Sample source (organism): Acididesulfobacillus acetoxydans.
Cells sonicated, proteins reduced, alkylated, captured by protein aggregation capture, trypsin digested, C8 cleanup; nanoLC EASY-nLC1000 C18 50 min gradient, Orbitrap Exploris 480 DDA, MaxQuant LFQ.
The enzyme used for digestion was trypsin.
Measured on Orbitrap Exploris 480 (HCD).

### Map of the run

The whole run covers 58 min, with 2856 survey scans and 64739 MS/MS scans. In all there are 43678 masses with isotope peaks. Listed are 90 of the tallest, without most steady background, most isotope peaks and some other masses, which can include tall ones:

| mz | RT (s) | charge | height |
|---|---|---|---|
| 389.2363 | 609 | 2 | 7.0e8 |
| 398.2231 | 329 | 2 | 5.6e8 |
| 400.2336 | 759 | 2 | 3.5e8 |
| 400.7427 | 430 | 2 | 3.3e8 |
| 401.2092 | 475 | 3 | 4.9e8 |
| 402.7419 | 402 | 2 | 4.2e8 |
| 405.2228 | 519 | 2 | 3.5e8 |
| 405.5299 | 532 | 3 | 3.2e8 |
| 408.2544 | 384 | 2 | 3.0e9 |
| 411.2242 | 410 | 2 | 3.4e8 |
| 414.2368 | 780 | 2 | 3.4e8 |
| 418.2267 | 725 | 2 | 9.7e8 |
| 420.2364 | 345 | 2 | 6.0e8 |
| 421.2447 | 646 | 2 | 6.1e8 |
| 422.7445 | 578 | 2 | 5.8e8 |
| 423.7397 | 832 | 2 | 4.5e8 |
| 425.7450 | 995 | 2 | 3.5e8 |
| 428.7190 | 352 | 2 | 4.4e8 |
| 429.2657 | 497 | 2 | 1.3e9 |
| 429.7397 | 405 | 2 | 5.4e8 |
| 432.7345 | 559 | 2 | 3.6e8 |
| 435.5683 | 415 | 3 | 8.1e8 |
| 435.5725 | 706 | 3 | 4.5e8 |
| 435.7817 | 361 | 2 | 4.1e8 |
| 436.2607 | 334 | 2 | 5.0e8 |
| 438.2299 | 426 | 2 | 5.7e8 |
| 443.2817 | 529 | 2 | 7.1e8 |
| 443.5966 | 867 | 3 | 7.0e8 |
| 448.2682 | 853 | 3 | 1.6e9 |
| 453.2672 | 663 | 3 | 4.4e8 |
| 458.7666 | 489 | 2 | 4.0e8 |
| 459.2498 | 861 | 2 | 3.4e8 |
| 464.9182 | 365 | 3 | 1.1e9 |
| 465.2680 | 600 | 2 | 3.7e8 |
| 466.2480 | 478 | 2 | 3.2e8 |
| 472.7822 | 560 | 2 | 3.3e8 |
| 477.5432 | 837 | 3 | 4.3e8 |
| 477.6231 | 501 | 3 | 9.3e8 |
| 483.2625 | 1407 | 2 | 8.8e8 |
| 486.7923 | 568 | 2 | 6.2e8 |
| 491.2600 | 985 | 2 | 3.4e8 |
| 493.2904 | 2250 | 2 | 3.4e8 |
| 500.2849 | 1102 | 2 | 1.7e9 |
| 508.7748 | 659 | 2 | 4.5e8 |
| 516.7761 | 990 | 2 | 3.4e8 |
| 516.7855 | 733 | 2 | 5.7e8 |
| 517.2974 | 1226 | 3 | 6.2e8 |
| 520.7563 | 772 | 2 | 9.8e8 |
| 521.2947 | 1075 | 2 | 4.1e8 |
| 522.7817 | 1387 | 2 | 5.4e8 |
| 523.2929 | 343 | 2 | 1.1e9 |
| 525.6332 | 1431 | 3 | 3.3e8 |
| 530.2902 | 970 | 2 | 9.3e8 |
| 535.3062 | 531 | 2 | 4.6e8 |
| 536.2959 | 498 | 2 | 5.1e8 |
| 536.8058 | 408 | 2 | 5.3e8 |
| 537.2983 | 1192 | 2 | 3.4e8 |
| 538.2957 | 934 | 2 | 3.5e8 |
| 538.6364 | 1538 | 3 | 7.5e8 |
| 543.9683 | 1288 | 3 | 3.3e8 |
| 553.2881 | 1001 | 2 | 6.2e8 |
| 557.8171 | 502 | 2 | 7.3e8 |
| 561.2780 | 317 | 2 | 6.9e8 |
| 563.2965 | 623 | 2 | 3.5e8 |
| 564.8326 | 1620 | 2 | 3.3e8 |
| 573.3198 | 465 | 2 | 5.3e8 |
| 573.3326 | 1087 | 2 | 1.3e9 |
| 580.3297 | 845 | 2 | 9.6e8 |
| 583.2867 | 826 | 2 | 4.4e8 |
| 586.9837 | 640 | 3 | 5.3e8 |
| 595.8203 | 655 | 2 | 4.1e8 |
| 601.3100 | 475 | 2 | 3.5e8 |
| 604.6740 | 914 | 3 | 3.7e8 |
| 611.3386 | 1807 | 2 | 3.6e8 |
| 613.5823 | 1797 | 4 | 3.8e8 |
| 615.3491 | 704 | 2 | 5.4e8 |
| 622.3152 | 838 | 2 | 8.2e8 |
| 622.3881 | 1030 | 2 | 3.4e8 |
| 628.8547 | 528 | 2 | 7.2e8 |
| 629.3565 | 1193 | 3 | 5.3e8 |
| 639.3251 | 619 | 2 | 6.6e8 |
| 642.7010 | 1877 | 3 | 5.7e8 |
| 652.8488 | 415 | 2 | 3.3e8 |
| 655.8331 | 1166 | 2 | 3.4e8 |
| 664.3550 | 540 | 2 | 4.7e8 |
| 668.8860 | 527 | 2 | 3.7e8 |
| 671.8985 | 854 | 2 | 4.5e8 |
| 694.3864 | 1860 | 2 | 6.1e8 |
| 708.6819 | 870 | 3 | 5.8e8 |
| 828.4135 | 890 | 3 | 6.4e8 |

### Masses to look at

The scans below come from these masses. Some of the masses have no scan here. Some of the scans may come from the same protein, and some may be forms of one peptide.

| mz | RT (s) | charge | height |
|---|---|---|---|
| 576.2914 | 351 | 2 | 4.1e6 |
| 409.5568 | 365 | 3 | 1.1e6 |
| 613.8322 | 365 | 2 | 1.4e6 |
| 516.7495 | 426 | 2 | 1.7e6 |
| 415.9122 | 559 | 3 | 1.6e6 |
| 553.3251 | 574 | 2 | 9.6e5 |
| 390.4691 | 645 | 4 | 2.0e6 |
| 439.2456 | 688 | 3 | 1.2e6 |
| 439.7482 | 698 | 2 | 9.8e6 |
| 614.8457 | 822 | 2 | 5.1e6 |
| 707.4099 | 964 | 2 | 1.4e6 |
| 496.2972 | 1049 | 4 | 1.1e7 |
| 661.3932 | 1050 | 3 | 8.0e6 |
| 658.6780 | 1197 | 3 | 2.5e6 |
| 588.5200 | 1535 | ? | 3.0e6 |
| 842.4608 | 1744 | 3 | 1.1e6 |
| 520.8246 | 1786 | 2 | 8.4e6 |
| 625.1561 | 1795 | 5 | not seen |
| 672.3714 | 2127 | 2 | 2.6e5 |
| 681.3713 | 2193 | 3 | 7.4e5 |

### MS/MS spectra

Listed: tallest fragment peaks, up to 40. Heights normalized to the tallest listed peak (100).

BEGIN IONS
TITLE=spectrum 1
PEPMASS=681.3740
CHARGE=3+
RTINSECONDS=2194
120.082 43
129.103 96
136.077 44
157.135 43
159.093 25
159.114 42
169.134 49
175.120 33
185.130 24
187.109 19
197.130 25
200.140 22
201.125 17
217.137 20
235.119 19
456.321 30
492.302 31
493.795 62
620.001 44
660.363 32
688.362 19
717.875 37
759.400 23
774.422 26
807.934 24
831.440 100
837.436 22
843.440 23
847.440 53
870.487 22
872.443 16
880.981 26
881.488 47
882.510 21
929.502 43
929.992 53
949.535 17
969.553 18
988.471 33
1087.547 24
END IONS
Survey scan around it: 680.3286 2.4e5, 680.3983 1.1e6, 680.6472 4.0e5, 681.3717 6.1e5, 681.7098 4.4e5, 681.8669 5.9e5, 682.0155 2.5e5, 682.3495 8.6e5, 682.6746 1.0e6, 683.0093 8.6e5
Best hit: ALPVNLDFADIRGLSVEGR (almost certain, 98%)
Protein: tRNA uridine 5-carboxymethylaminomethyl modification enzyme MnmG (mnmG, A0A8S0XAH6)
Peak labels:
mz,ion
120.082,Imm-F
157.135,a2
175.120,y1
185.130,b2
493.795,y9^2+
620.001,y17^3+
717.875,y13^2+
774.422,y14^2+
831.440,y15^2+
870.487,b8
880.981,y16^2+
881.488,y16^2+ isotope
929.502,y17^2+
969.553,y9-NH3

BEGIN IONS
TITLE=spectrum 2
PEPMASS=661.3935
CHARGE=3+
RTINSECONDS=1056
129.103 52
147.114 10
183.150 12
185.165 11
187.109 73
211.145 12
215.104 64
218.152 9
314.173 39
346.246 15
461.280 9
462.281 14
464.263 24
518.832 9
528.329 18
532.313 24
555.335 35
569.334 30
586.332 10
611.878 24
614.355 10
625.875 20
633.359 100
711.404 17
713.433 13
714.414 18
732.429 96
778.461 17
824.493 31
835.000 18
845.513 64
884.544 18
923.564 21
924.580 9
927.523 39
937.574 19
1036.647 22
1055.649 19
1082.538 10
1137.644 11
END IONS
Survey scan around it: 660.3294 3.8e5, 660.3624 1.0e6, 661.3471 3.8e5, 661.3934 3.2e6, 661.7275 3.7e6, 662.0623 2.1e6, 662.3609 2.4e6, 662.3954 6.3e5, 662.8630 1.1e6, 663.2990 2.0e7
Best hit: DVVLKKEDPLLVTADKAK (almost certain, 99%)
Protein: ATP-dependent Clp protease ATP-binding subunit ClpX (clpX, A0A8S0WKL2)
Peak labels:
mz,ion
129.103,y1-H2O
147.114,y1
183.150,internal PL-CO
187.109,a2
211.145,internal PL
215.104,b2
218.152,y2
314.173,b3
346.246,y3
461.280,y4
464.263,b8^2+
528.329,y10^2+
532.313,y5
569.334,b10^2+
625.875,b11^2+
633.359,y6
714.414,y13^2+
732.429,y7
778.461,y14^2+
835.000,y15^2+
845.513,y8
884.544,y16^2+
927.523,b8
1055.649,y10

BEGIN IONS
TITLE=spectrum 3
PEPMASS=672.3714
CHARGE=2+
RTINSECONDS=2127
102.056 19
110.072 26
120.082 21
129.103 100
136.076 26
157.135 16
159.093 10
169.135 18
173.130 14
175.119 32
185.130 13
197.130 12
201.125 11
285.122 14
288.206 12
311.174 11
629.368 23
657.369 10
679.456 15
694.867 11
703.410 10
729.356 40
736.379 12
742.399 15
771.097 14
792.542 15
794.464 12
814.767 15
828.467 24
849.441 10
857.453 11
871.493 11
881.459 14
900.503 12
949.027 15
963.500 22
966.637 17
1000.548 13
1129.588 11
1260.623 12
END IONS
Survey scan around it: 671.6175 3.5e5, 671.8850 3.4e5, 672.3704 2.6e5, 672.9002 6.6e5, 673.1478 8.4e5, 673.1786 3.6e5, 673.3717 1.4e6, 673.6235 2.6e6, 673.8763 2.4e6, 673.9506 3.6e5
Best hit: ALPVNLDFADIR (highly likely, 90%)
Protein: tRNA uridine 5-carboxymethylaminomethyl modification enzyme MnmG (mnmG, A0A8S0XAH6)
Peak labels:
mz,ion
120.082,Imm-F
157.135,a2
175.119,y1
185.130,b2
288.206,y2
736.379,y6
849.441,y7
963.500,y8
Likely also present: IGKLPIGIPGGVVVKMEGNTVTVQGPK (4+), giving y6 629.368, b7 679.456, b8 792.542, y10 1000.548, y11 1129.588

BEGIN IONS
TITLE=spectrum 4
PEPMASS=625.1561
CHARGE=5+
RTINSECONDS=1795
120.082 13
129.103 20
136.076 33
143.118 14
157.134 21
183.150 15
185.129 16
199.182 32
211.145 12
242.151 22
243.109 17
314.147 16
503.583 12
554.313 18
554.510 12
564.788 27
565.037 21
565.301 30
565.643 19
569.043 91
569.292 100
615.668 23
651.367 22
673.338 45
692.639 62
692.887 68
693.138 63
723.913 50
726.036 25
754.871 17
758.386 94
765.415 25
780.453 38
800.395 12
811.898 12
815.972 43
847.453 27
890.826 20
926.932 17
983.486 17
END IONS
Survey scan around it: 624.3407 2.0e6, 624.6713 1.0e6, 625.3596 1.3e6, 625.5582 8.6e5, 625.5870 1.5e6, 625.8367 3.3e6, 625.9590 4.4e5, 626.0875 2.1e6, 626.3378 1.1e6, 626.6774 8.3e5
Best hit: ALGIPPEIRVPALTPLGYPNQERNPRPR (about even, 60%)
Protein: Nitroreductase family (DEACI_2086, A0A8S0W828), if the peptide is right
Peak labels:
mz,ion
136.076,Imm-Y
157.134,a2
185.129,b2
242.151,b3
565.301,y14^3+
847.453,y14^2+
890.826,y23^3+

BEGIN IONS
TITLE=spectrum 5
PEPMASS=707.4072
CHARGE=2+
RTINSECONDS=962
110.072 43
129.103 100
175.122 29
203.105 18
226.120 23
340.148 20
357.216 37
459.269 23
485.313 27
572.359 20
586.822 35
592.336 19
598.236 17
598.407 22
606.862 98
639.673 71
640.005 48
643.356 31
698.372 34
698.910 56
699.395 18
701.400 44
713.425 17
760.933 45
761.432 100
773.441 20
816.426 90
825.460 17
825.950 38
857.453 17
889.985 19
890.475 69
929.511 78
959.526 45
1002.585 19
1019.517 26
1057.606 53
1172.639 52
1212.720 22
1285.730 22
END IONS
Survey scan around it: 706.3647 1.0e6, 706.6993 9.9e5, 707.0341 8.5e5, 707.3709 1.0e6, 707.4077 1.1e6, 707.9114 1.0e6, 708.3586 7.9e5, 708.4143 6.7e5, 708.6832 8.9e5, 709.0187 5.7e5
Best hit: KLDKIDELGGAVR (almost certain, 99%)
Protein: Methylmalonyl-CoA mutase (DEACI_2477, A0A8S0W3L3)
Peak labels:
mz,ion
175.122,y1
357.216,b3
459.269,y5
485.313,b4
572.359,y6
586.822,y11^2+
643.356,y12^2+
701.400,y7
713.425,b6
816.426,y8
929.511,y9
1057.606,y10
1172.639,y11
1285.730,y12

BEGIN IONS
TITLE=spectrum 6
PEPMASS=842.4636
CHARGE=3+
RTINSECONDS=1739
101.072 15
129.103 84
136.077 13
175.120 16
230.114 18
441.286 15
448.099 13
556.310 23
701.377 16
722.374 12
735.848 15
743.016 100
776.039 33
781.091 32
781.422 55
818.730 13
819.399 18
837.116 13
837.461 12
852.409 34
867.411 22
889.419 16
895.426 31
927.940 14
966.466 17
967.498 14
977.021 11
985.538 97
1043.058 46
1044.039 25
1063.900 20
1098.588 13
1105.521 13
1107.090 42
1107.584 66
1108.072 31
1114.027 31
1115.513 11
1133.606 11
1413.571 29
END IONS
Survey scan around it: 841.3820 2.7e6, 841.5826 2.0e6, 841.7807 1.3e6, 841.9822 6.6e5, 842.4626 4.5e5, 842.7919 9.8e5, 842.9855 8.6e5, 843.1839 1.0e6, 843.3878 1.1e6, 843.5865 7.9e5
Best hit: ALKQDPAQAERIYNLIALNGGNR (highly likely, 90%)
Protein: Mycofactocin maturase MftC (DEACI_2419, A0A8S0WYZ7)
Peak labels:
mz,ion
101.072,Imm-Q
136.077,Imm-Y
175.120,y1
441.286,b4
556.310,b5
701.377,y7
781.091,y21^3+
781.422,y21^3+ isotope
837.461,y15^2+
977.021,y18-NH3^2+
985.538,y18^2+
1043.058,y19^2+
1098.588,y20-NH3^2+
1107.090,y20^2+
1107.584,y20^2+ isotope

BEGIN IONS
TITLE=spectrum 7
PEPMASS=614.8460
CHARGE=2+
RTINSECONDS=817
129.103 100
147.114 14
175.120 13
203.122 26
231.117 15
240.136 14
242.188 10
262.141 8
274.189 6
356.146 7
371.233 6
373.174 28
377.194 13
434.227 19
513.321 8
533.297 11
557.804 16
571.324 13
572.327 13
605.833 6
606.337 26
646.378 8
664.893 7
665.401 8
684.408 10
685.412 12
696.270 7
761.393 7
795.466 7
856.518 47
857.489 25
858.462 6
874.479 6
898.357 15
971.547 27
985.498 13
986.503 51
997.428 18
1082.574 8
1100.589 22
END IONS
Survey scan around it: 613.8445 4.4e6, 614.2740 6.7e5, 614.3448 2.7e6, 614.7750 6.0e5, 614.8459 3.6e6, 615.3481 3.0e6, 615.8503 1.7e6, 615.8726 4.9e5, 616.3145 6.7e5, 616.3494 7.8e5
Best hit: KEDPLLVTADK (almost certain, 99%)
Protein: ATP-dependent Clp protease ATP-binding subunit ClpX (clpX, A0A8S0WKL2)
Peak labels:
mz,ion
129.103,y1-H2O
147.114,y1
240.136,b2-H2O
262.141,y2
356.146,b3-NH3
371.233,y7-H2O^2+
373.174,b3
434.227,y4
533.297,y5
606.337,parent-NH3^2+
646.378,y6
795.466,b7
856.518,y8
971.547,y9
1082.574,b10
1100.589,y10

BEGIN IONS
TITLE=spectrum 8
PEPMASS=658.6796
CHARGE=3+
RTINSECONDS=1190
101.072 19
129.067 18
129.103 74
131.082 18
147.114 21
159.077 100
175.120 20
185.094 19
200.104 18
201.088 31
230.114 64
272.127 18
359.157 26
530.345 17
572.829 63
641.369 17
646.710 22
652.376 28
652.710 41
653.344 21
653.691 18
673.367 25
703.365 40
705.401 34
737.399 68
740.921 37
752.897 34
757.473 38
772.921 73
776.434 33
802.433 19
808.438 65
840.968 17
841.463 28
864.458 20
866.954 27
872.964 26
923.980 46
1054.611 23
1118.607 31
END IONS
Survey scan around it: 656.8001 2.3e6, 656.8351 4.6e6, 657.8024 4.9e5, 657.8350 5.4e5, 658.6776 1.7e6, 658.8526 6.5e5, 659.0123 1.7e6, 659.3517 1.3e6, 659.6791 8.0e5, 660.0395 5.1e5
Best hit: TGAEAAGAQVDM[Oxidation]VNLNRLK (almost certain, 99%)
Protein: NADPH-dependent FMN reductase (DEACI_0881, A0A8S0W6Y0)
Peak labels:
mz,ion
101.072,Imm-Q
129.067,internal GA
129.103,y1-H2O
131.082,a2
147.114,y1
159.077,b2
200.104,internal AQ
201.088,internal AE
230.114,b3
272.127,internal AEA
359.157,b4
530.345,y4
641.369,y11-CH4SO^2+
673.367,y11^2+
705.401,y13-CH4SO^2+
737.399,y13^2+
740.921,y14-CH4SO^2+
757.473,y6
772.921,y14^2+
776.434,y15-CH4SO^2+
808.438,y15^2+
872.964,y16^2+
1054.611,y9-CH4SO
1118.607,y9

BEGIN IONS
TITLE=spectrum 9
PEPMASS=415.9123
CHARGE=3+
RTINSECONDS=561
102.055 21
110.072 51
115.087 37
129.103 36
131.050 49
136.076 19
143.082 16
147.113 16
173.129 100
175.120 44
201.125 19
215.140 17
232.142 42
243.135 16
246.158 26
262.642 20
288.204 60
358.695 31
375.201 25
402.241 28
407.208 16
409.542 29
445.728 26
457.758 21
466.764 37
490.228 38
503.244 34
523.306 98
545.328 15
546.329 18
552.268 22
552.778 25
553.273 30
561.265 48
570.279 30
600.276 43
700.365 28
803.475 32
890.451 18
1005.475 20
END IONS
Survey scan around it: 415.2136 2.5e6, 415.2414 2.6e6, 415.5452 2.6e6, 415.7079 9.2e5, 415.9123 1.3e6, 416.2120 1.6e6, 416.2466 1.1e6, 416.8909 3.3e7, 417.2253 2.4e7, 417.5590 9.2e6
Best hit: SILEASDKVKR (highly likely, 90%)
Protein: Glycerol kinase (DEACI_1499, A0A8S0XB70)
Peak labels:
mz,ion
102.055,Imm-E
173.129,a2
175.120,y1
201.125,b2
402.241,y7^2+
457.758,y8-H2O^2+
466.764,y8^2+
523.306,y9^2+
803.475,y7
Likely also present: EFRHLADEAR (3+), giving y2 246.158, y3 375.201, y4 490.228, y5 561.265, b4 570.279

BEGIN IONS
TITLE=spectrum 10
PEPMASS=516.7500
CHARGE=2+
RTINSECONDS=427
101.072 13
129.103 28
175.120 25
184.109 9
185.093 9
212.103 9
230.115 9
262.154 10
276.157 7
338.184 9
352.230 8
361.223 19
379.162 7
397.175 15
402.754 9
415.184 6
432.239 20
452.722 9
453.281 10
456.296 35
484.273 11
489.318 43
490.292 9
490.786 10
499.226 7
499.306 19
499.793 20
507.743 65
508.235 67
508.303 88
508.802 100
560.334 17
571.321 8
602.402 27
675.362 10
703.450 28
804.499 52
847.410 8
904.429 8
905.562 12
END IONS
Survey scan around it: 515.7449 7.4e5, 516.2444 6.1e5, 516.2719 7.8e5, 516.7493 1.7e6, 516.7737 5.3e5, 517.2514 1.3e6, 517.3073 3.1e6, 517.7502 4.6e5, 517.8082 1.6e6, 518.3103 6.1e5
Best hit: QGGDDKAWR (almost certain, 99%)
Protein: tRNA uridine 5-carboxymethylaminomethyl modification enzyme MnmG (mnmG, A0A8S0XAH6)
Peak labels:
mz,ion
101.072,a1
175.120,y1
338.184,y5^2+
432.239,y3
452.722,y8^2+
507.743,parent-H2O^2+
508.235,parent-NH3^2+
560.334,y4
675.362,y5
847.410,y7
904.429,y8
Likely also present: QTTTLKVSR (2+), giving b2 230.115, y2 262.154, y3 361.223, y4 489.318, y5 602.402, y6 703.450, y7 804.499

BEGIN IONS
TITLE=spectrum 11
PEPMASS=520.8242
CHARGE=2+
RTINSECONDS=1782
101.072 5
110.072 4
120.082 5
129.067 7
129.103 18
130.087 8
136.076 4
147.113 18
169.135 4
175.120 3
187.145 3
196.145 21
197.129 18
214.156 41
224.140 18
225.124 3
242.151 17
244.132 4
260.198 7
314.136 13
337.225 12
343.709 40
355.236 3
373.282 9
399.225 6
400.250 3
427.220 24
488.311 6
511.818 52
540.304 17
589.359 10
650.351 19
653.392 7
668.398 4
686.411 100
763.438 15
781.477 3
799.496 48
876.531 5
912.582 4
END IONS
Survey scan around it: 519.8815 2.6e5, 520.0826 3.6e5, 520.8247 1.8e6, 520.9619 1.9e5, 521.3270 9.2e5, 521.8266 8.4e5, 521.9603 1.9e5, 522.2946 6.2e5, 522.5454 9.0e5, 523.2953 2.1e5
Best hit: QILPTDLLK (almost certain, 99%)
Protein: ATP-dependent Clp protease ATP-binding subunit ClpX (clpX, A0A8S0WKL2)
Peak labels:
mz,ion
101.072,a1
129.103,y1-H2O
130.087,y1-NH3
147.113,y1
214.156,a2
224.140,b2-H2O
225.124,b2-NH3
242.151,b2
260.198,y2
314.136,internal PTD
337.225,b3-H2O
343.709,y6^2+
355.236,b3
373.282,y3
400.250,y7^2+
427.220,internal LPTD
488.311,y4
511.818,parent-H2O^2+
540.304,internal PTDLL
589.359,y5
650.351,b6-H2O
668.398,y6-H2O
686.411,y6
763.438,b7-H2O
799.496,y7
876.531,b8-H2O
912.582,y8

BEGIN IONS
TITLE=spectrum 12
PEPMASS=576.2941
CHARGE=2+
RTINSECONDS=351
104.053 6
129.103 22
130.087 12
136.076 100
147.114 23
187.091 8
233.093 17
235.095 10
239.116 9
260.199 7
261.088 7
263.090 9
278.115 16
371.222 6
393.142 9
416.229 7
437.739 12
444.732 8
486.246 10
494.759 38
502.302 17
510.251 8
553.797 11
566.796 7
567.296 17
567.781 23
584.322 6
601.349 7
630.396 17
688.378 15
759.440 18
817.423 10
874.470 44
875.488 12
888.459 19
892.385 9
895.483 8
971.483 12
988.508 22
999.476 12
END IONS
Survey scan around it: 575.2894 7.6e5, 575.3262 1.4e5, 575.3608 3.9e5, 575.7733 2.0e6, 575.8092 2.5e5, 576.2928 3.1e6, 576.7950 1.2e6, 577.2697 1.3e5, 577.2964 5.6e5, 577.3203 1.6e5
Best hit: YNDEKNQLK (almost certain, 99%)
Protein: ATP-dependent Clp protease ATP-binding subunit ClpX (clpX, A0A8S0WKL2)
Peak labels:
mz,ion
129.103,y1-H2O
130.087,y1-NH3
136.076,Imm-Y
147.114,y1
260.199,y2
261.088,b2-NH3
278.115,b2
371.222,y6-H2O^2+
393.142,b3
437.739,y7^2+
486.246,y8-NH3^2+
494.759,y8^2+
502.302,y4
567.781,parent-NH3^2+
630.396,y5
759.440,y6
874.470,y7
892.385,b7
971.483,y8-NH3
988.508,y8
Likely also present: MMAESGKSPGR (2+), giving b2 263.090, y4 416.229, y6 601.349, y7 688.378, y8 817.423, y9 888.459

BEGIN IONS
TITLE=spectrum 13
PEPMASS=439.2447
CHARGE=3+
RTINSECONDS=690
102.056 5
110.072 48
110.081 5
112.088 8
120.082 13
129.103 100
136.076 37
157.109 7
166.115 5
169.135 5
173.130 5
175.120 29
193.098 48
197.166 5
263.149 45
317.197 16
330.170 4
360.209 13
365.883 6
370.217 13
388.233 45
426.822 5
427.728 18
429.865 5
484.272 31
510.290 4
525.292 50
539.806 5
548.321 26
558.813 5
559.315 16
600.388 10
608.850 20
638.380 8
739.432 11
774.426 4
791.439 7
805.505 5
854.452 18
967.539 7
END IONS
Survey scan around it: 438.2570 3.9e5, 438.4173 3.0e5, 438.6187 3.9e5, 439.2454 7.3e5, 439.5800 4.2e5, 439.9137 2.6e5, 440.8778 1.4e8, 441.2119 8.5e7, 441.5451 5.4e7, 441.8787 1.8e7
Best hit: GYKLDTIHAAAR (almost certain, 99%)
Protein: NADPH-dependent FMN reductase (DEACI_0881, A0A8S0W6Y0)
Peak labels:
mz,ion
110.072,Imm-H
112.088,Imm-R-NH3
136.076,Imm-Y
157.109,y1-H2O
175.120,y1
193.098,a2
263.149,y5^2+
317.197,y3
330.170,internal LDT
365.883,y10^3+
370.217,y7^2+
388.233,y4
427.728,y8^2+
484.272,y9^2+
525.292,y5
539.806,y10-NH3^2+
548.321,y10^2+
638.380,y6
739.432,y7
791.439,b7
854.452,y8
967.539,y9

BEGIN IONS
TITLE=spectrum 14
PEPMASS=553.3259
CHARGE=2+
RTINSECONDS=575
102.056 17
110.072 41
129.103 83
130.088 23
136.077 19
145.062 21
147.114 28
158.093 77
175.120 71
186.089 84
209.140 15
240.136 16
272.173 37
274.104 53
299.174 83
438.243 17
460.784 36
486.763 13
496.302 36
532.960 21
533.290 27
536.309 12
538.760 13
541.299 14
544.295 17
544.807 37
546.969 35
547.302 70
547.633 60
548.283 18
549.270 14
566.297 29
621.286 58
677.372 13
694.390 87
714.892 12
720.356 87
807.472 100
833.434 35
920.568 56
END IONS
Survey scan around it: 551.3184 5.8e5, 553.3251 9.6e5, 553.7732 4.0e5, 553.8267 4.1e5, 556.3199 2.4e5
Best hit: NALIKQYQK (almost certain, 99%)
Protein: ATP-dependent Clp protease ATP-binding subunit ClpX (clpX, A0A8S0WKL2)
Peak labels:
mz,ion
129.103,y1-H2O
130.088,y1-NH3
136.077,Imm-Y
147.114,y1
158.093,a2
186.089,b2
299.174,b3
438.243,y3
460.784,y7^2+
496.302,y8^2+
544.807,parent-NH3^2+
548.283,y4-H2O
549.270,y4-NH3
566.297,y4
677.372,y5-NH3
694.390,y5
807.472,y6
920.568,y7

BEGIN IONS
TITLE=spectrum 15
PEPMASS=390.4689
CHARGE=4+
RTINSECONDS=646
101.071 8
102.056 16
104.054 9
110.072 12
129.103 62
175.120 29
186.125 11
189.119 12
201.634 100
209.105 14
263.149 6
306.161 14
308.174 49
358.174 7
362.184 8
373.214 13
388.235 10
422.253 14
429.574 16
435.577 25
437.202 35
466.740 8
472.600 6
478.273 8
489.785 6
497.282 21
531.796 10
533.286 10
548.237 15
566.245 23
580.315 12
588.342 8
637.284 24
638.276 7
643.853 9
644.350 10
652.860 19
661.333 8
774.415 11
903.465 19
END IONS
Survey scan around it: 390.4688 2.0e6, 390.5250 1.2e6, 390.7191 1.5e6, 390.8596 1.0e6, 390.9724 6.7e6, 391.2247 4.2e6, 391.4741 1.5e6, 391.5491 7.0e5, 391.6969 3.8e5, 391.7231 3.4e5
Against scan 13, this peptide measures about 243.13 Da heavier. Shared peaks include scan 13's y1, y4 and y5^2+.
Best hit: SRGYKLDTIHAAAR (about even, 60%)
Protein: NADPH-dependent FMN reductase (DEACI_0881, A0A8S0W6Y0), if the peptide is right
Peak labels:
mz,ion
110.072,Imm-H
175.120,y1
263.149,y5^2+
388.235,y4
903.465,b8-H2O
Likely also present: AHVPQAEMMR (3+), giving b2 209.105, y2 306.161, b3 308.174, y3 437.202, b5 533.286, y4 566.245, y5 637.284

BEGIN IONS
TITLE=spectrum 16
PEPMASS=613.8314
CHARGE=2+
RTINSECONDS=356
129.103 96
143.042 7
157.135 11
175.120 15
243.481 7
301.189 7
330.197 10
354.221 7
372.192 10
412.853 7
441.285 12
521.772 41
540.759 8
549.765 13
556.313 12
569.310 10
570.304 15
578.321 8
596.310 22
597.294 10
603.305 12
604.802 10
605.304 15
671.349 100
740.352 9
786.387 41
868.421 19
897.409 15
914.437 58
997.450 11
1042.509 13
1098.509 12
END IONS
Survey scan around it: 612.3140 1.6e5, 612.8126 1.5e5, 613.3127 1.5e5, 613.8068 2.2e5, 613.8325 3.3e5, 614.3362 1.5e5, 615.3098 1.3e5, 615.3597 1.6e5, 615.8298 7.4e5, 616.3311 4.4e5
Compared with scan 6, this peptide measures about 1298.72 Da lighter. The peaks in common include scan 6's b4, b5 and y1.
Best hit: ALKQDPAQAER (almost certain, 99%)
Protein: Mycofactocin maturase MftC (DEACI_2419, A0A8S0WYZ7)
Peak labels:
mz,ion
157.135,a2
175.120,y1
372.192,internal KQD
441.285,b4
521.772,y9^2+
556.313,b5
569.310,y10-H2O^2+
578.321,y10^2+
671.349,y6
786.387,y7
897.409,y8-NH3
914.437,y8

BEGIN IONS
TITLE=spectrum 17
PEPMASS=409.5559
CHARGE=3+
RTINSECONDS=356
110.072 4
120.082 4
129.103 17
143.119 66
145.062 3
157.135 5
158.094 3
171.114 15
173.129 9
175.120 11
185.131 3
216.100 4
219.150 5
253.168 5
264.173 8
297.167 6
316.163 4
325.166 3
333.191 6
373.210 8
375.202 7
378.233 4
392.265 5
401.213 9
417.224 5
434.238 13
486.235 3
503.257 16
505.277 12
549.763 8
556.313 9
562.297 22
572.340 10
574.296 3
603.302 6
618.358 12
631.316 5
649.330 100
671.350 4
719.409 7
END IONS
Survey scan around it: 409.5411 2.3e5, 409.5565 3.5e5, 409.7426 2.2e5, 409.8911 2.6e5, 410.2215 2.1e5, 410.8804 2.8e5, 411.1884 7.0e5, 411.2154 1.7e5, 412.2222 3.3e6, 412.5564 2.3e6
Same neutral mass as scan 16, at another charge and at about the same time. Recurring here: that scan's b5, y1 and y6.
Best hit: ALKQDPAQAER (highly likely, 90%)
Protein: Mycofactocin maturase MftC (DEACI_2419, A0A8S0WYZ7)
Peak labels:
mz,ion
157.135,a2
158.094,y1-NH3
175.120,y1
185.131,b2
375.202,y3
486.235,y4-NH3
503.257,y4
556.313,b5
574.296,y5
671.350,y6

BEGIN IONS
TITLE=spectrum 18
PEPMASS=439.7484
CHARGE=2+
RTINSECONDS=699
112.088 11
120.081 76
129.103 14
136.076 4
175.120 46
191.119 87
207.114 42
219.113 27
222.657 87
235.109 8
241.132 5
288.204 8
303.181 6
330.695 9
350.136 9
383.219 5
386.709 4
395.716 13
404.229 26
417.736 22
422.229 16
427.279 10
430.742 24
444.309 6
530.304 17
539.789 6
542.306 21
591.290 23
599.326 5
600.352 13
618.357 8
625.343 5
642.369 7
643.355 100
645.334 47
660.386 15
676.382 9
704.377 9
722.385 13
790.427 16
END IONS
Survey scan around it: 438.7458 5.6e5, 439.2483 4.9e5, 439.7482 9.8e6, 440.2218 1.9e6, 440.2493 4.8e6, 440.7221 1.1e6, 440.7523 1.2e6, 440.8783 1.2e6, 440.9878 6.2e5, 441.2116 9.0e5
Best hit: AFTDRLR (almost certain, 99%)
Protein: NADPH-dependent FMN reductase (DEACI_0881, A0A8S0W6Y0)
Peak labels:
mz,ion
112.088,Imm-R-NH3
120.081,Imm-F
175.120,y1
191.119,a2
219.113,b2
288.204,y2
330.695,y5^2+
395.716,y6-NH3^2+
404.229,y6^2+
427.279,y3-NH3
430.742,parent-H2O^2+
444.309,y3
542.306,y4-NH3
591.290,b5
642.369,y5-H2O
643.355,y5-NH3
660.386,y5
676.382,a6
704.377,b6
790.427,y6-NH3
Likely also present: SFDVQGAR (2+), giving b2 235.109, y3 303.181, b3 350.136, y5 530.304, y6 645.334

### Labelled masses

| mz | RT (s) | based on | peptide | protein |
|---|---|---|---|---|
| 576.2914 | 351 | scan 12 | YNDEKNQLK | clpX |
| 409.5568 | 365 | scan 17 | ALKQDPAQAER | Mycofactocin maturase MftC (A0A8S0WYZ7) |
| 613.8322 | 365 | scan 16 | ALKQDPAQAER | Mycofactocin maturase MftC (A0A8S0WYZ7) |
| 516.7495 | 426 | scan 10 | QGGDDKAWR | mnmG |
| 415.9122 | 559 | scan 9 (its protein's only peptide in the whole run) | SILEASDKVKR | Glycerol kinase (A0A8S0XB70) (rests on one peptide) |
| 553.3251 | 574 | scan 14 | NALIKQYQK | clpX |
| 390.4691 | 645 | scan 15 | SRGYKLDTIHAAAR (uncertain) | NADPH-dependent FMN reductase (A0A8S0W6Y0), if the peptide is right |
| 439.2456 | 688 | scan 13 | GYKLDTIHAAAR | NADPH-dependent FMN reductase (A0A8S0W6Y0) |
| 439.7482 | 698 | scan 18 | AFTDRLR | NADPH-dependent FMN reductase (A0A8S0W6Y0) |
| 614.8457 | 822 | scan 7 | KEDPLLVTADK | clpX |
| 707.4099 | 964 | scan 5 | KLDKIDELGGAVR | Methylmalonyl-CoA mutase (A0A8S0W3L3) |
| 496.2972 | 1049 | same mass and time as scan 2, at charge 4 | DVVLKKEDPLLVTADKAK | clpX |
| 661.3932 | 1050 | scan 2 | DVVLKKEDPLLVTADKAK | clpX |
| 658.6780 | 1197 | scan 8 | TGAEAAGAQVDM[Oxidation]VNLNRLK | NADPH-dependent FMN reductase (A0A8S0W6Y0) |
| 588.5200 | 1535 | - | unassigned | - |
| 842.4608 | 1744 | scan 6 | ALKQDPAQAERIYNLIALNGGNR | Mycofactocin maturase MftC (A0A8S0WYZ7) |
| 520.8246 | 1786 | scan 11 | QILPTDLLK | clpX |
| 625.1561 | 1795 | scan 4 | ALGIPPEIRVPALTPLGYPNQERNPRPR (uncertain) | Nitroreductase family (A0A8S0W828), if the peptide is right |
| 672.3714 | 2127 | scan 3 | ALPVNLDFADIR | mnmG |
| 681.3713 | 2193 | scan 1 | ALPVNLDFADIRGLSVEGR | mnmG |

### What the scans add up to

- Scans 1, 3 and 10: 3 peptides of tRNA uridine 5-carboxymethylaminomethyl modification enzyme MnmG (mnmG, A0A8S0XAH6). These scans cover residues 219-227 and 575-593 of its 637 residues.
- Scans 2, 7, 11, 12 and 14: 5 peptides of ATP-dependent Clp protease ATP-binding subunit ClpX (clpX, A0A8S0WKL2). These scans cover residues 4-12, 284-292, 326-334 and 396-413 of its 421 residues.
- Scans 6, 16 and 17: 2 peptides of Mycofactocin maturase MftC (DEACI_2419, A0A8S0WYZ7). These scans cover residues 269-291 of its 399 residues.
- Scans 8, 13 and 18: 3 peptides of NADPH-dependent FMN reductase (DEACI_0881, A0A8S0W6Y0). These scans cover residues 25-43, 99-105 and 165-176 of its 185 residues. Scan 15 may belong here too.